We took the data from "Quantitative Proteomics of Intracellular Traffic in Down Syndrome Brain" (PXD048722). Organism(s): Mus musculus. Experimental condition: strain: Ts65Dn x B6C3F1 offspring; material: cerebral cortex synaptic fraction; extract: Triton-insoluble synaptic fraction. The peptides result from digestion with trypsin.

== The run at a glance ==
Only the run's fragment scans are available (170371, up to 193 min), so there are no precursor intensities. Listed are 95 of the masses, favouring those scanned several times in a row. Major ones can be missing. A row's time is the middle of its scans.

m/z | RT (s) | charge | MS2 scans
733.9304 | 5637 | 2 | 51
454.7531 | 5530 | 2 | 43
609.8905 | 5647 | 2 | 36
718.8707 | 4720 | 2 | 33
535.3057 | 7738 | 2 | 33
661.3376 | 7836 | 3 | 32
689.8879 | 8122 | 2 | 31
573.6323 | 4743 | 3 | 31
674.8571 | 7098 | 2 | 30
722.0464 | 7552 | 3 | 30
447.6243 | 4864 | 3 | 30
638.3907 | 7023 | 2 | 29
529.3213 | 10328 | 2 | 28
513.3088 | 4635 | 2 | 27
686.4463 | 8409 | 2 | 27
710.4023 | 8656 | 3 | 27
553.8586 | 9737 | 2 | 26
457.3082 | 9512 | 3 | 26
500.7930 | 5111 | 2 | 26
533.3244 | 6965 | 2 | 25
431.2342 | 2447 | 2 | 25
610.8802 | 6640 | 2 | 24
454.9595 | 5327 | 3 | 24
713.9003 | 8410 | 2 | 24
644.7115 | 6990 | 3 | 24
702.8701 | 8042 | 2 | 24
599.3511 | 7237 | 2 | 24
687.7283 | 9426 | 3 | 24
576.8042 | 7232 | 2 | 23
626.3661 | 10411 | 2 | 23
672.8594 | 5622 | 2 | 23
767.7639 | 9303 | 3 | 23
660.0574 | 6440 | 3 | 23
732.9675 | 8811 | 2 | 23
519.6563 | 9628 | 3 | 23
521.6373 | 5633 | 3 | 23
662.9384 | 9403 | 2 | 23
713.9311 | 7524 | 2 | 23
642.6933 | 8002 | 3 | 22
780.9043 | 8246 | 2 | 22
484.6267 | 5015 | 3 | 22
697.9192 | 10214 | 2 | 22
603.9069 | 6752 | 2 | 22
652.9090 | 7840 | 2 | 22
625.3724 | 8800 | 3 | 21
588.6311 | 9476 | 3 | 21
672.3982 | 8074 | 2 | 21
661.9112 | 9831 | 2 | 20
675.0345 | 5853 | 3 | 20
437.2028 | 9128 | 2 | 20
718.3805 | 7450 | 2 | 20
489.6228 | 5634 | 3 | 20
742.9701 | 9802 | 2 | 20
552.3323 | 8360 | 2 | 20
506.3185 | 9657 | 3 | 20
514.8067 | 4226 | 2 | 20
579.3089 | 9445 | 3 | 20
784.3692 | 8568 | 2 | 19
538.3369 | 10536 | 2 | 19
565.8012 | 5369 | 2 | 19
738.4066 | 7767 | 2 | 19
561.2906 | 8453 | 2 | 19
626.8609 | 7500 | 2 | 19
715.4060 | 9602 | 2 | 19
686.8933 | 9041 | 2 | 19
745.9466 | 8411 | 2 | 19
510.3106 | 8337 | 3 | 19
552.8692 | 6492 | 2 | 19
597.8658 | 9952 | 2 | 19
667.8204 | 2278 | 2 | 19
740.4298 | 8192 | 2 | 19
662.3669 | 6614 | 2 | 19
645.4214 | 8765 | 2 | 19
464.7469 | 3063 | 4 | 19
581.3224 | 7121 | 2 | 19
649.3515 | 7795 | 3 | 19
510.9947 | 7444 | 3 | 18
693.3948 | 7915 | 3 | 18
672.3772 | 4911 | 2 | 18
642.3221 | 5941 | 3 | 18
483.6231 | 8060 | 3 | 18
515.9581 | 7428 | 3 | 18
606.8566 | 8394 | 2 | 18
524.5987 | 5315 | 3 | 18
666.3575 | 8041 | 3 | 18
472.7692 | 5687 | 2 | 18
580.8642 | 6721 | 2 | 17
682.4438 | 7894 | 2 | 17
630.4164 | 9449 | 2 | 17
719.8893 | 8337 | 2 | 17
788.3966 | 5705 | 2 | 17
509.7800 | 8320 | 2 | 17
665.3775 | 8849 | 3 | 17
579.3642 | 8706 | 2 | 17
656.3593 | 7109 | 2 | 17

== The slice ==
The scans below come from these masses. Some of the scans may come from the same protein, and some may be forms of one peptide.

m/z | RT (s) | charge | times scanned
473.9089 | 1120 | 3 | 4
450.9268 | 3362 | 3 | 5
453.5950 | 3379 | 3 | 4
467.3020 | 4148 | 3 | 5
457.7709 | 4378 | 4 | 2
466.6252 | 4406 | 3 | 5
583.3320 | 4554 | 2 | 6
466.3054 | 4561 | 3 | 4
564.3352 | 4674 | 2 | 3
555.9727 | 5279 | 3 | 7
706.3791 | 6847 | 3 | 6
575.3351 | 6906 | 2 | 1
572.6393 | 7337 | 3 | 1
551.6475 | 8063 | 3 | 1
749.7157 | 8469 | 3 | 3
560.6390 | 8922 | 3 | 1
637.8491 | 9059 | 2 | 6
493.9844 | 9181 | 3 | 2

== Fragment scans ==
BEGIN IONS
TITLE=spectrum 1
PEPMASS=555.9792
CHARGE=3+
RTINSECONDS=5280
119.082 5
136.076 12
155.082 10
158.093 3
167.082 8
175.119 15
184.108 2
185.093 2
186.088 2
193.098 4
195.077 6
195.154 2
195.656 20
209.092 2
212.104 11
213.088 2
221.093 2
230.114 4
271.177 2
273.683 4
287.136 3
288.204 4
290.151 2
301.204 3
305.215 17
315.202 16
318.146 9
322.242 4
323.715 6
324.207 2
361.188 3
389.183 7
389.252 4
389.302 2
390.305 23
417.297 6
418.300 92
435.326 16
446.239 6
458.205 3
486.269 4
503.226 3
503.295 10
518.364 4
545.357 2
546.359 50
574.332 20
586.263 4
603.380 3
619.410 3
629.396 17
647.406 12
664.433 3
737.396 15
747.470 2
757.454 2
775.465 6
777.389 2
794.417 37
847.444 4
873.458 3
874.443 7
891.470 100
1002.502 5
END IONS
Peptide call: (tmtpro)-IQTQPGYANTLR
Match probability: 99%
Other possibilities: none found
From: Solute carrier family 25 member 3 (Slc25a3, Q8VEM8)
Fragment ions: 136.076 immonium Y; 155.082 internal-PG; 158.093 y1-NH3; 175.119 y1; 186.088 internal-AN; 193.098 internal-GY-CO; 212.104 internal-QT-H2O; 221.093 internal-GY; 230.114 internal-QT; 271.177 y2-NH3; 287.136 internal-ANT; 288.204 y2; 305.215 intact tag; 318.146 internal-PGY; 389.183 internal-PGYA; 389.252 y3; 390.305 a1; 418.300 b1; 446.239 y8²⁺; 486.269 y4-NH3; 503.226 internal-PGYAN; 503.295 y4; 518.364 a2; 546.359 b2; 574.332 y5; 619.410 a3; 629.396 b3-H2O; 647.406 b3; 737.396 y6; 747.470 a4; 757.454 b4-H2O; 775.465 b4; 777.389 y7-NH3; 794.417 y7; 873.458 y8-H2O; 874.443 y8-NH3; 891.470 y8; 1002.502 y9-NH3

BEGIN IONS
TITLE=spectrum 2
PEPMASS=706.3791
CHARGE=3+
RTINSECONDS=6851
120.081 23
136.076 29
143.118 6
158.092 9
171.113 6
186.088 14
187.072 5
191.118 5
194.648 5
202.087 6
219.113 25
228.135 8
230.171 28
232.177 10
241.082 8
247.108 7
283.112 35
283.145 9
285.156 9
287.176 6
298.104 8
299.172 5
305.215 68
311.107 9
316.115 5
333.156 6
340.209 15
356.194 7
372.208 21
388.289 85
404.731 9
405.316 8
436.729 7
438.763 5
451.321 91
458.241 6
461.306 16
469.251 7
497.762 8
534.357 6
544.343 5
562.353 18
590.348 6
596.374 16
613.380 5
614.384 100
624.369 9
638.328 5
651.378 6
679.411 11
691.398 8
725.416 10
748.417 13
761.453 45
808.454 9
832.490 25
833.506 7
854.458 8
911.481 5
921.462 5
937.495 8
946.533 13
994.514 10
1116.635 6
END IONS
Peptide call: M(ox)YK(tmtpro)EEGLNAFYK(tmtpro)
Match probability: 99%
Other possibilities: none found
From: Solute carrier family 25 member 3 (Slc25a3, Q8VEM8)
Fragment ions: 120.081 immonium F; 136.076 immonium Y; 143.118 internal-GL-CO; 158.092 internal-NA-CO; 171.113 internal-GL; 186.088 internal-NA; 187.072 internal-EG; 191.118 internal-AF-CO; 219.113 internal-AF; 228.135 internal-LN; 247.108 b2-CH4SO; 283.112 a2; 285.156 internal-GLN; 298.104 internal-EEG-H2O; 299.172 internal-LNA; 305.215 intact tag; 311.107 b2; 316.115 internal-EEG; 333.156 internal-NAF; 356.194 internal-GLNA; 372.208 b3²⁺; 436.729 b4²⁺; 451.321 y1; 534.357 internal-K(tmtpro)E-CO; 544.343 internal-K(tmtpro)E-H2O; 562.353 internal-K(tmtpro)E; 596.374 y2-H2O; 614.384 y2; 679.411 b3-CH4SO; 691.398 internal-K(tmtpro)EE; 725.416 internal-YK(tmtpro)E; 748.417 internal-K(tmtpro)EEG; 761.453 y3; 808.454 b4-CH4SO; 832.490 y4; 854.458 internal-YK(tmtpro)EE; 937.495 b5-CH4SO; 946.533 y5; 994.514 b6-CH4SO; 1116.635 y7

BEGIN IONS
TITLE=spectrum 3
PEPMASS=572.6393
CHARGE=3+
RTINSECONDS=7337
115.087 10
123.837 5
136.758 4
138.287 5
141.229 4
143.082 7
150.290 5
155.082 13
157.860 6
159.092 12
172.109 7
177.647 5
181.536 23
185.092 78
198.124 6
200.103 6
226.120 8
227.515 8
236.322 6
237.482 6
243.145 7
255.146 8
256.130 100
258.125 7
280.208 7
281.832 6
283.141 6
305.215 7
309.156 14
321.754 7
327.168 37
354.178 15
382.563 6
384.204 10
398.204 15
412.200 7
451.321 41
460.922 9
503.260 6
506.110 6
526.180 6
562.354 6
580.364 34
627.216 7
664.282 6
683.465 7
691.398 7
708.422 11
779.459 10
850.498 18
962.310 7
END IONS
Peptide call: (ac)-AAAAAGPGAWAAQEK(tmtpro)
Match probability: 99%
Other possibilities: none found
From: Vacuolar fusion protein CCZ1 homolog (Ccz1, Q8C1Y8)
Fragment ions: 115.087 internal-AA-CO; 143.082 internal-AA; 155.082 internal-GP; 159.092 immonium W; 172.109 internal-AQ-CO; 185.092 b2; 200.103 internal-AQ; 226.120 internal-AGP; 256.130 b3; 258.125 internal-AW; 283.141 internal-AGPG; 305.215 intact tag; 309.156 b4-H2O; 327.168 b4; 398.204 b5; 412.200 internal-PGAW; 451.321 y1; 562.354 y2-H2O; 580.364 y2; 691.398 y3-NH3; 708.422 y3; 779.459 y4; 850.498 y5

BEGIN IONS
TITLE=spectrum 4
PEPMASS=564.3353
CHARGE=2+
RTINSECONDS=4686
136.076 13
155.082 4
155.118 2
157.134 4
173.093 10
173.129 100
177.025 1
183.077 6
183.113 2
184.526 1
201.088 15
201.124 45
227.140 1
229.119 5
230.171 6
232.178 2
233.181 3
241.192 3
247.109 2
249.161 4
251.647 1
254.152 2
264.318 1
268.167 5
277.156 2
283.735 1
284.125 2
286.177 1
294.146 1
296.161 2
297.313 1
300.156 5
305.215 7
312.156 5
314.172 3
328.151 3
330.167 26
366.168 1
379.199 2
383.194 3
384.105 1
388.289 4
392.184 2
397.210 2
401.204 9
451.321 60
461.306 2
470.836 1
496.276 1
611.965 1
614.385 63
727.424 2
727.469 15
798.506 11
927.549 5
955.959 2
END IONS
Peptide call: TVEALYK(tmtpro)
Match probability: 98%
Other possibilities: none found
From: Solute carrier family 25 member 3 (Slc25a3, Q8VEM8)
Fragment ions: 136.076 immonium Y; 173.093 internal-EA-CO; 173.129 a2; 183.077 internal-EA-H2O; 183.113 b2-H2O; 201.088 internal-EA; 201.124 b2; 229.119 internal-VE; 249.161 internal-LY-CO; 277.156 internal-LY; 296.161 internal-EAL-H2O; 300.156 internal-VEA; 305.215 intact tag; 312.156 b3-H2O; 314.172 internal-EAL; 330.167 b3; 383.194 b4-H2O; 401.204 b4; 451.321 y1; 496.276 b5-H2O; 614.385 y2; 727.469 y3; 798.506 y4; 927.549 y5

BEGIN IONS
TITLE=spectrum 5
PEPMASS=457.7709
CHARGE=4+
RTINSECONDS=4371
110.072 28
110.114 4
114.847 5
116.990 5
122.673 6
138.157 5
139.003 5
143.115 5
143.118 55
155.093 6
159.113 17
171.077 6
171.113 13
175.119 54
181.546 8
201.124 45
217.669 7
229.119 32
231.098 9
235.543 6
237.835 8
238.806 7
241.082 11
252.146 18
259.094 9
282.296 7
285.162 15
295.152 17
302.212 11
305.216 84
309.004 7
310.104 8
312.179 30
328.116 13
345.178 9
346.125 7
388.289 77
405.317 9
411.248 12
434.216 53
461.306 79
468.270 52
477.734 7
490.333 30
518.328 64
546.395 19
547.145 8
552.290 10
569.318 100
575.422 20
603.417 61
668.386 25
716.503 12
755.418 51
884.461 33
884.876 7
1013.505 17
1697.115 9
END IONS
Peptide call: IK(tmtpro)GIVEESVTGVHR
Match probability: 99%
Other possibilities: none found
From: Putative adenosylhomocysteinase 3 (Ahcyl2, Q68FL4)
Fragment ions: 110.072 immonium H; 143.118 internal-GI-CO; 171.113 internal-GI; 175.119 y1; 201.124 internal-VT; 229.119 internal-VE; 231.098 internal-EE-CO; 241.082 internal-EE-H2O; 259.094 internal-EE; 285.162 y5²⁺; 295.152 y2-NH3; 302.212 b3²⁺; 305.216 intact tag; 312.179 y2; 328.116 internal-EES-H2O; 345.178 internal-SVTG; 346.125 internal-EES; 411.248 y3; 468.270 y4; 490.333 internal-K(tmtpro)G; 546.395 b2; 552.290 y5-NH3; 569.318 y5; 575.422 a3; 603.417 b3; 668.386 y6; 716.503 b4; 755.418 y7; 884.461 y8; 1013.505 y9

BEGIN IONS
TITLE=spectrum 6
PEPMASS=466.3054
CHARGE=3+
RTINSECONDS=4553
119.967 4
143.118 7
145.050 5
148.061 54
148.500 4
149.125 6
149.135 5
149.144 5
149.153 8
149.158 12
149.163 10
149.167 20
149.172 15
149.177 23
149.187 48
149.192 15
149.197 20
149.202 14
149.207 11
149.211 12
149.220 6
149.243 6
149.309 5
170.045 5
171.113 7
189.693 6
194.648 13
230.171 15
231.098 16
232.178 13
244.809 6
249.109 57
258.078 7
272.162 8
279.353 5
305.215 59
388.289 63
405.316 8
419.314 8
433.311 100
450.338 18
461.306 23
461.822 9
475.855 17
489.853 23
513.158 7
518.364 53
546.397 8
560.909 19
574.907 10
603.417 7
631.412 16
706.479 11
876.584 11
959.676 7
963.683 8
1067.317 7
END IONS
Peptide call: (tmtpro)-KK(tmtpro)LGLTE
Match probability: 70%
Other possibilities: none found
From: Solute carrier family 25 member 3 (Slc25a3, Q8VEM8) (or a close relative), if the peptide is right
Fragment ions: 148.061 y1; 231.098 y2-H2O; 249.109 y2; 272.162 internal-GLT; 305.215 intact tag; 405.316 a1; 433.311 b1; 489.853 b3²⁺; 518.364 b4²⁺; 574.907 b5²⁺; 603.417 internal-K(tmtpro)LG

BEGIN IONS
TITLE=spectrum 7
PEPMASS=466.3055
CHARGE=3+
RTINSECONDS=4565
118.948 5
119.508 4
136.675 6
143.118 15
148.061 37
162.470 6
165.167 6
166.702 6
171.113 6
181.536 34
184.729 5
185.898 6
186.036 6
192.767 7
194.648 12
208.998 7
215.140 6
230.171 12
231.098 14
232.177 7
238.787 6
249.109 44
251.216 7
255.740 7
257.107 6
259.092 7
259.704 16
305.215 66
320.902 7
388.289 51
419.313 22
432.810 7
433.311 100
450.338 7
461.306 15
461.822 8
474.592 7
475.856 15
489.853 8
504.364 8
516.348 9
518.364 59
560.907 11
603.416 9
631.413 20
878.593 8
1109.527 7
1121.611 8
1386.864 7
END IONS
Peptide call: (tmtpro)-KK(tmtpro)LGLTE
Match probability: 70%
Other possibilities: none found
From: Solute carrier family 25 member 3 (Slc25a3, Q8VEM8) (or a close relative), if the peptide is right
Fragment ions: 148.061 y1; 231.098 y2-H2O; 249.109 y2; 305.215 intact tag; 433.311 b1; 489.853 b3²⁺; 518.364 b4²⁺; 603.416 internal-K(tmtpro)LG

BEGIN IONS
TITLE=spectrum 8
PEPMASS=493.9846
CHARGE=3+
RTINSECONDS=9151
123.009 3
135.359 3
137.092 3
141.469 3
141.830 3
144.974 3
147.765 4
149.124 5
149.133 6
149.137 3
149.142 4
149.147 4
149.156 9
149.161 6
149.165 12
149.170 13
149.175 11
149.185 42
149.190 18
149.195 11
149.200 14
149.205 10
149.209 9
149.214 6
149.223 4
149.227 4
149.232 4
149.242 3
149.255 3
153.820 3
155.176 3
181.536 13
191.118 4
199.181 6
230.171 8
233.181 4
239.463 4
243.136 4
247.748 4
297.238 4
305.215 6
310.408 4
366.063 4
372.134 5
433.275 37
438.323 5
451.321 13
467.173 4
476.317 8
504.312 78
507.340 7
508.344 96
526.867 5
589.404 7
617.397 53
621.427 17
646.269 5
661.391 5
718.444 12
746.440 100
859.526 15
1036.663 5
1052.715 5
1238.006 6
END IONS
Peptide call: (tmtpro)-QALELLGK(tmtpro)
Match probability: 99%
Other possibilities: none found
From: Phosphatidylinositol 3-kinase catalytic subunit type 3 (Pik3c3, Q6PF93)
Fragment ions: 243.136 internal-LE; 305.215 intact tag; 433.275 b1; 451.321 y1; 476.317 a2; 504.312 b2; 508.344 y2; 589.404 a3; 617.397 b3; 621.427 y3; 718.444 a4; 746.440 b4; 859.526 b5

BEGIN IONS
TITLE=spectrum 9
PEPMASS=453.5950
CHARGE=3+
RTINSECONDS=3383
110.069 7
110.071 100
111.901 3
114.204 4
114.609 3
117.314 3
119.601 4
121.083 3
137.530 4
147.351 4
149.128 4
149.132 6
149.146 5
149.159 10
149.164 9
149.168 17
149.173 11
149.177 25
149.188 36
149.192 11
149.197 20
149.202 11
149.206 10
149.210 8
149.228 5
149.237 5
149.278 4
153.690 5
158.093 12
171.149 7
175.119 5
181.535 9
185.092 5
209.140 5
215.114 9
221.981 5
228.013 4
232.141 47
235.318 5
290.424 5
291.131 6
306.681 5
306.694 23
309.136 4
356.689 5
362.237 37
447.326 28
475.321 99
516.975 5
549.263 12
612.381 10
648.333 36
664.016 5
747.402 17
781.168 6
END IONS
Peptide call: (tmtpro)-GLHVVTTDGR
Match probability: 99%
Other possibilities: none found
From: VPS10 domain-containing receptor SorCS3 (Sorcs3, Q8VI51)
Fragment ions: 110.071 immonium H; 158.093 y1-NH3; 175.119 y1; 215.114 y2-NH3; 232.141 y2; 306.694 b3²⁺; 362.237 b1; 447.326 a2; 475.321 b2; 549.263 y5; 612.381 b3; 648.333 y6; 747.402 y7

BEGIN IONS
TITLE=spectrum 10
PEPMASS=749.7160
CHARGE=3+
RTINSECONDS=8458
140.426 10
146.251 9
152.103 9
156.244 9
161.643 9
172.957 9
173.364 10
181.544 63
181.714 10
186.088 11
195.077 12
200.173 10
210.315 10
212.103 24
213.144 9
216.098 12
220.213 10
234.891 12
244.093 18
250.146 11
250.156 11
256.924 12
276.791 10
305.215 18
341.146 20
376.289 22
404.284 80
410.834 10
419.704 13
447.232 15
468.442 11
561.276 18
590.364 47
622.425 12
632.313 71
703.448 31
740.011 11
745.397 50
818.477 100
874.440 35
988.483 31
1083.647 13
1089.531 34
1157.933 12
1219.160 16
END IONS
Peptide call: (tmtpro)-VWLDPNETNEIANANSR
Match probability: 99%
Other possibilities: none found
From: Large ribosomal subunit protein eL19 (Rpl19, P84099)
Fragment ions: 186.088 internal-AN; 212.103 internal-PN; 216.098 internal-TN; 244.093 internal-NE; 305.215 intact tag; 341.146 internal-PNE; 376.289 a1; 404.284 b1; 447.232 y4; 561.276 y5; 590.364 b2; 632.313 y6; 703.448 b3; 745.397 y7; 818.477 b4; 874.440 y8; 988.483 y9; 1089.531 y10

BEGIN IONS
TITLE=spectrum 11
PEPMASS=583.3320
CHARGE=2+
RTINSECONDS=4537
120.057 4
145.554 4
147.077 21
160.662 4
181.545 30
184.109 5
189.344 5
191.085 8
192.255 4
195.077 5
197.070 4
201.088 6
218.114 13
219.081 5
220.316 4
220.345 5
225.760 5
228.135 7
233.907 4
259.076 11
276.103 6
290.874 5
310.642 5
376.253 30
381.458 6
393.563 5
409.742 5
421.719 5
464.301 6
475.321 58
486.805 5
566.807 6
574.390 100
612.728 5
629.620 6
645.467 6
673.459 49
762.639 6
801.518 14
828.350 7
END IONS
Peptide call: (tmtpro)-AVVVQM(ox)AQ
Match probability: 99%
Other possibilities: none found
From: Membrane protein MLC1 (Mlc1, Q8VHK5)
Fragment ions: 147.077 y1; 191.085 internal-M(ox)A-CO; 201.088 y2-NH3; 218.114 y2; 219.081 internal-M(ox)A; 228.135 internal-VQ; 276.103 internal-QM(ox); 376.253 b1; 475.321 b2; 574.390 b3; 645.467 a4; 673.459 b4; 801.518 b5

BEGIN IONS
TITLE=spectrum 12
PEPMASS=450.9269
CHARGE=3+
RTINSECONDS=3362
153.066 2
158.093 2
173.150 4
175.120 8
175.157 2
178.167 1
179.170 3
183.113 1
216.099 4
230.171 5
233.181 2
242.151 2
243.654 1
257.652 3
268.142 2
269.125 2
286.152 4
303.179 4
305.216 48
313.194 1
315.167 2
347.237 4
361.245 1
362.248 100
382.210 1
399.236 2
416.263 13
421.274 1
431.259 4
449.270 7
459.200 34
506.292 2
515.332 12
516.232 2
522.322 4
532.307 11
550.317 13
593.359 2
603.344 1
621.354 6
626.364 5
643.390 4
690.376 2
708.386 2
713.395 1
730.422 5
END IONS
Peptide call: (tmtpro)-GSTASQVLQR
Match probability: 99%
Other possibilities: none found
From: Solute carrier family 25 member 3 (Slc25a3, Q8VEM8)
Fragment ions: 158.093 y1-NH3; 175.120 y1; 286.152 y2-NH3; 303.179 y2; 305.216 intact tag; 315.167 internal-SQV; 399.236 y3-NH3; 416.263 y3; 421.274 a2; 431.259 b2-H2O; 449.270 b2; 515.332 y4; 522.322 a3; 532.307 b3-H2O; 550.317 b3; 593.359 a4; 603.344 b4-H2O; 621.354 b4; 626.364 y5-NH3; 643.390 y5; 690.376 b5-H2O; 708.386 b5; 713.395 y6-NH3; 730.422 y6

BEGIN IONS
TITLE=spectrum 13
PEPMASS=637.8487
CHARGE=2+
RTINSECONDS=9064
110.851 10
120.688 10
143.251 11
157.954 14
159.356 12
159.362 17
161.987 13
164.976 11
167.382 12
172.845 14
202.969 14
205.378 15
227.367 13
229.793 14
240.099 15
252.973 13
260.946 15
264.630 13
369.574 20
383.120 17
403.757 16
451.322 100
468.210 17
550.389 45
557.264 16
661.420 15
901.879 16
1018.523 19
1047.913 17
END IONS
Peptide call: unidentified

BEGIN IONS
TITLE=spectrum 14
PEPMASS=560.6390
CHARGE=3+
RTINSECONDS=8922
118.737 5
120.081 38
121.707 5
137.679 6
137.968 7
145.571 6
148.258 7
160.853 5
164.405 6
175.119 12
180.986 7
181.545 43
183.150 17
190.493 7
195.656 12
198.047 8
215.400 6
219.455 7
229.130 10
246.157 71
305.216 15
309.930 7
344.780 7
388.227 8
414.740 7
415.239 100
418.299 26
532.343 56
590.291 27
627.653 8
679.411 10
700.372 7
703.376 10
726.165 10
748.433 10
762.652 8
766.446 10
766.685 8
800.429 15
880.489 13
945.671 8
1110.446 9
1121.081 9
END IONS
Peptide call: (tmtpro)-INFSNPLSAADAR
Match probability: 99%
Other possibilities: none found
From: Calcipressin-1 (Rcan1, Q9JHG6)
Fragment ions: 120.081 immonium F; 175.119 y1; 229.130 y2-NH3; 246.157 y2; 305.216 intact tag; 418.299 b1; 532.343 b2; 590.291 y6; 679.411 b3; 703.376 y7; 748.433 b4-H2O; 766.446 b4; 800.429 y8; 880.489 b5

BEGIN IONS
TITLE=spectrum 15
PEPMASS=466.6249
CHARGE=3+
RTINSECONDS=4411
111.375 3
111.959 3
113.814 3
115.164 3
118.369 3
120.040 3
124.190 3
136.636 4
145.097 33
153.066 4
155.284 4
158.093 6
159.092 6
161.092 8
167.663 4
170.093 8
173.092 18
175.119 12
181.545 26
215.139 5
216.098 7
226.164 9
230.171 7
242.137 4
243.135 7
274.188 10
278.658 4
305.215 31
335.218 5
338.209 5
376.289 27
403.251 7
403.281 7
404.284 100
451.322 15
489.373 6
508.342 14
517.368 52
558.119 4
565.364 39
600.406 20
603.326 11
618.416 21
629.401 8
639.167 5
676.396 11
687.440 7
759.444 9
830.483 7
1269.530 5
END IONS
Peptide call: (tmtpro)-VITSQGGK(tmtpro)
Match probability: 98%
Other possibilities: none found
From: Myocyte-specific enhancer factor 2D (Mef2d, Q63943)
Fragment ions: 215.139 internal-IT; 216.098 internal-SQ; 226.164 y1²⁺; 305.215 intact tag; 376.289 a1; 404.284 b1; 451.322 y1; 489.373 a2; 508.342 y2; 517.368 b2; 565.364 y3; 600.406 b3-H2O; 618.416 b3; 676.396 y4-NH3; 687.440 b4-H2O

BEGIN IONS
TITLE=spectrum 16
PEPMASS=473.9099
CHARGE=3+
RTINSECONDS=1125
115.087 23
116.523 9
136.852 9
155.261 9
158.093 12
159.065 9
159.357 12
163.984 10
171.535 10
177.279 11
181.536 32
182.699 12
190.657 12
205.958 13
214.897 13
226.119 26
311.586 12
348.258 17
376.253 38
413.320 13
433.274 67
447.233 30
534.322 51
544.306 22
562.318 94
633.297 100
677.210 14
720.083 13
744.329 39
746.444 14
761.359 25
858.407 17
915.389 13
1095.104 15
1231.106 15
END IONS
Peptide call: (tmtpro)-AGEPQGEGQSR
Match probability: 99%
Other possibilities: none found
From: Proline-rich transmembrane protein 3 (Prrt3, Q6PE13)
Fragment ions: 158.093 y1-NH3; 226.119 internal-PQ; 348.258 a1; 376.253 b1; 433.274 b2; 447.233 y4; 534.322 a3; 544.306 b3-H2O; 562.318 b3; 633.297 y6; 744.329 y7-NH3; 761.359 y7; 858.407 y8

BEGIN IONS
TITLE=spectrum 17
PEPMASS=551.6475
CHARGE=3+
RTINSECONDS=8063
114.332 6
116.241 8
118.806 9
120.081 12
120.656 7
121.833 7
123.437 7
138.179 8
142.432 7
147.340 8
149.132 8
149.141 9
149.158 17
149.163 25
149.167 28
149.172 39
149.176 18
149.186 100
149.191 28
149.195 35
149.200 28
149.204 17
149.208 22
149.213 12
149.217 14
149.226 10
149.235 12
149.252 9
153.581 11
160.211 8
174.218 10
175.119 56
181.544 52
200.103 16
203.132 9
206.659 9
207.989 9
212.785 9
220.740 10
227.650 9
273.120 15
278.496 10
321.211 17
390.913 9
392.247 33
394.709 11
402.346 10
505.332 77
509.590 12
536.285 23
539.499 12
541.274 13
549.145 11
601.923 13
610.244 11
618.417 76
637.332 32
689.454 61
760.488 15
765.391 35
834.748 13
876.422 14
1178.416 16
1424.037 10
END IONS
Peptide call: (tmtpro)-SLLAAQQTFVDR
Match probability: 99%
Other possibilities: none found
From: Phosphatidylinositol 3-kinase catalytic subunit type 3 (Pik3c3, Q6PF93)
Fragment ions: 120.081 immonium F; 175.119 y1; 273.120 y2-NH3; 392.247 b1; 505.332 b2; 536.285 y4; 618.417 b3; 637.332 y5; 689.454 b4; 760.488 b5; 765.391 y6; 876.422 y7-NH3

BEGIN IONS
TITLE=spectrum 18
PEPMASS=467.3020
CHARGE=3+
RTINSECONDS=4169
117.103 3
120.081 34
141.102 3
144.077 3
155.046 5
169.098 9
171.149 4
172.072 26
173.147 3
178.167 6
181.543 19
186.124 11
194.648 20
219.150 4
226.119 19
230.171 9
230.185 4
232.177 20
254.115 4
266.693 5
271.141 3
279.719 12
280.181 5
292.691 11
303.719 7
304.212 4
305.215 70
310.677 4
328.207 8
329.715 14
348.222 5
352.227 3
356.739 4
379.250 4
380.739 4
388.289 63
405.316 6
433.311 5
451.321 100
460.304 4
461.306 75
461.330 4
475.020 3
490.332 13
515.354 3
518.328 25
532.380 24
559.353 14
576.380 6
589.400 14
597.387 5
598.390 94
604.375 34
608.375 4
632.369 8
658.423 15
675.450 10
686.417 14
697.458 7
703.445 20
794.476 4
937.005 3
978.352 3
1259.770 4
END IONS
Peptide call: VK(tmtpro)GNVFK(tmtpro)
Match probability: 95%
Other possibilities: none found
From: Large ribosomal subunit protein eL19 (Rpl19, P84099)
Fragment ions: 120.081 immonium F; 144.077 internal-GN-CO; 172.072 internal-GN; 266.693 b2²⁺; 271.141 internal-GNV; 305.215 intact tag; 352.227 b4²⁺; 433.311 y1-H2O; 451.321 y1; 490.332 internal-K(tmtpro)G; 515.354 b2-NH3; 532.380 b2; 589.400 b3; 598.390 y2; 604.375 internal-K(tmtpro)GN; 675.450 a4; 686.417 b4-NH3; 697.458 y3; 703.445 b4; 794.476 y4-NH3

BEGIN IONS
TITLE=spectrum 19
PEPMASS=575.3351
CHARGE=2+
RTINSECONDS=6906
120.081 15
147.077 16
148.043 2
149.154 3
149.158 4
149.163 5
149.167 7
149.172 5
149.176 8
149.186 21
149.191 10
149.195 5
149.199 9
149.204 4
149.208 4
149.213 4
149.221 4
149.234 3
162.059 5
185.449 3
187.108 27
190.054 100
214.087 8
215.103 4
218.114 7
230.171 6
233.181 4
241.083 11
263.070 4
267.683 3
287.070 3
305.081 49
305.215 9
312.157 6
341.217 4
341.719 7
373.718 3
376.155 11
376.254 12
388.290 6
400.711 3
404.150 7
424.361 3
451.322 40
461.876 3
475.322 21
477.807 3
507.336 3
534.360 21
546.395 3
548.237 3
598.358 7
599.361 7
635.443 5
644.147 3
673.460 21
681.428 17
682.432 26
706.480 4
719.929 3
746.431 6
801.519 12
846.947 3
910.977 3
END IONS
Relative to scan 11, the neutral mass is about 15.99 Da lighter. Recurring here: that scan's b1, b2, b4, b5, y1 and y2.
Peptide call: (tmtpro)-AVVVQMAQ
Match probability: 90%
Other possibilities: none found
From: Membrane protein MLC1 (Mlc1, Q8VHK5)
Fragment ions: 147.077 y1; 218.114 y2; 305.215 intact tag; 376.254 b1; 475.322 b2; 546.395 a3; 673.460 b4; 801.519 b5

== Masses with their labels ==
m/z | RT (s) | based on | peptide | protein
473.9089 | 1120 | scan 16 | (tmtpro)-AGEPQGEGQSR | Prrt3
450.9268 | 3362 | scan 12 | (tmtpro)-GSTASQVLQR | Slc25a3
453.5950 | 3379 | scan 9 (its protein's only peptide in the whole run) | (tmtpro)-GLHVVTTDGR | Sorcs3 (rests on one peptide)
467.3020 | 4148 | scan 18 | VK(tmtpro)GNVFK(tmtpro) | Rpl19
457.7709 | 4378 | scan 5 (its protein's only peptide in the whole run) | IK(tmtpro)GIVEESVTGVHR | Ahcyl2 (rests on one peptide)
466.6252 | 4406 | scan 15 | (tmtpro)-VITSQGGK(tmtpro) | Mef2d
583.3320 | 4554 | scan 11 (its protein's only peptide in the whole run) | (tmtpro)-AVVVQM(ox)AQ | Mlc1 (rests on one peptide)
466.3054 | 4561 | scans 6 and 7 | (tmtpro)-KK(tmtpro)LGLTE (uncertain) | Slc25a3 (or a close relative), if the peptide is right
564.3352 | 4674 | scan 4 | TVEALYK(tmtpro) | Slc25a3
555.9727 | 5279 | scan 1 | (tmtpro)-IQTQPGYANTLR | Slc25a3
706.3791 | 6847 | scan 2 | M(ox)YK(tmtpro)EEGLNAFYK(tmtpro) | Slc25a3
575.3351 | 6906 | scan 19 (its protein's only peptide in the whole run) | (tmtpro)-AVVVQMAQ | Mlc1 (rests on one peptide)
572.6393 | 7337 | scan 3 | (ac)-AAAAAGPGAWAAQEK(tmtpro) | Ccz1
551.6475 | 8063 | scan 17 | (tmtpro)-SLLAAQQTFVDR | Pik3c3
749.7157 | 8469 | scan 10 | (tmtpro)-VWLDPNETNEIANANSR | Rpl19
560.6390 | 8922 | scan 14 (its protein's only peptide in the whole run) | (tmtpro)-INFSNPLSAADAR | Rcan1 (rests on one peptide)
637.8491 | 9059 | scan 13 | unassigned | -
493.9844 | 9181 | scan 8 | (tmtpro)-QALELLGK(tmtpro) | Pik3c3

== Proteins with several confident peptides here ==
- Scans 1, 2, 4 and 12: 4 peptides of Solute carrier family 25 member 3 (Slc25a3, Q8VEM8). These scans cover residues 185-196, 202-213, 236-242 and 291-300 of its 357 residues. Scans 6 and 7 may belong here too.
- Scans 8 and 17: 2 peptides of Phosphatidylinositol 3-kinase catalytic subunit type 3 (Pik3c3, Q6PF93). These scans cover residues 347-354 and 540-551 of its 887 residues.
- Scans 10 and 18: 2 peptides of Large ribosomal subunit protein eL19 (Rpl19, P84099). These scans cover residues 22-38 and 127-133 of its 196 residues.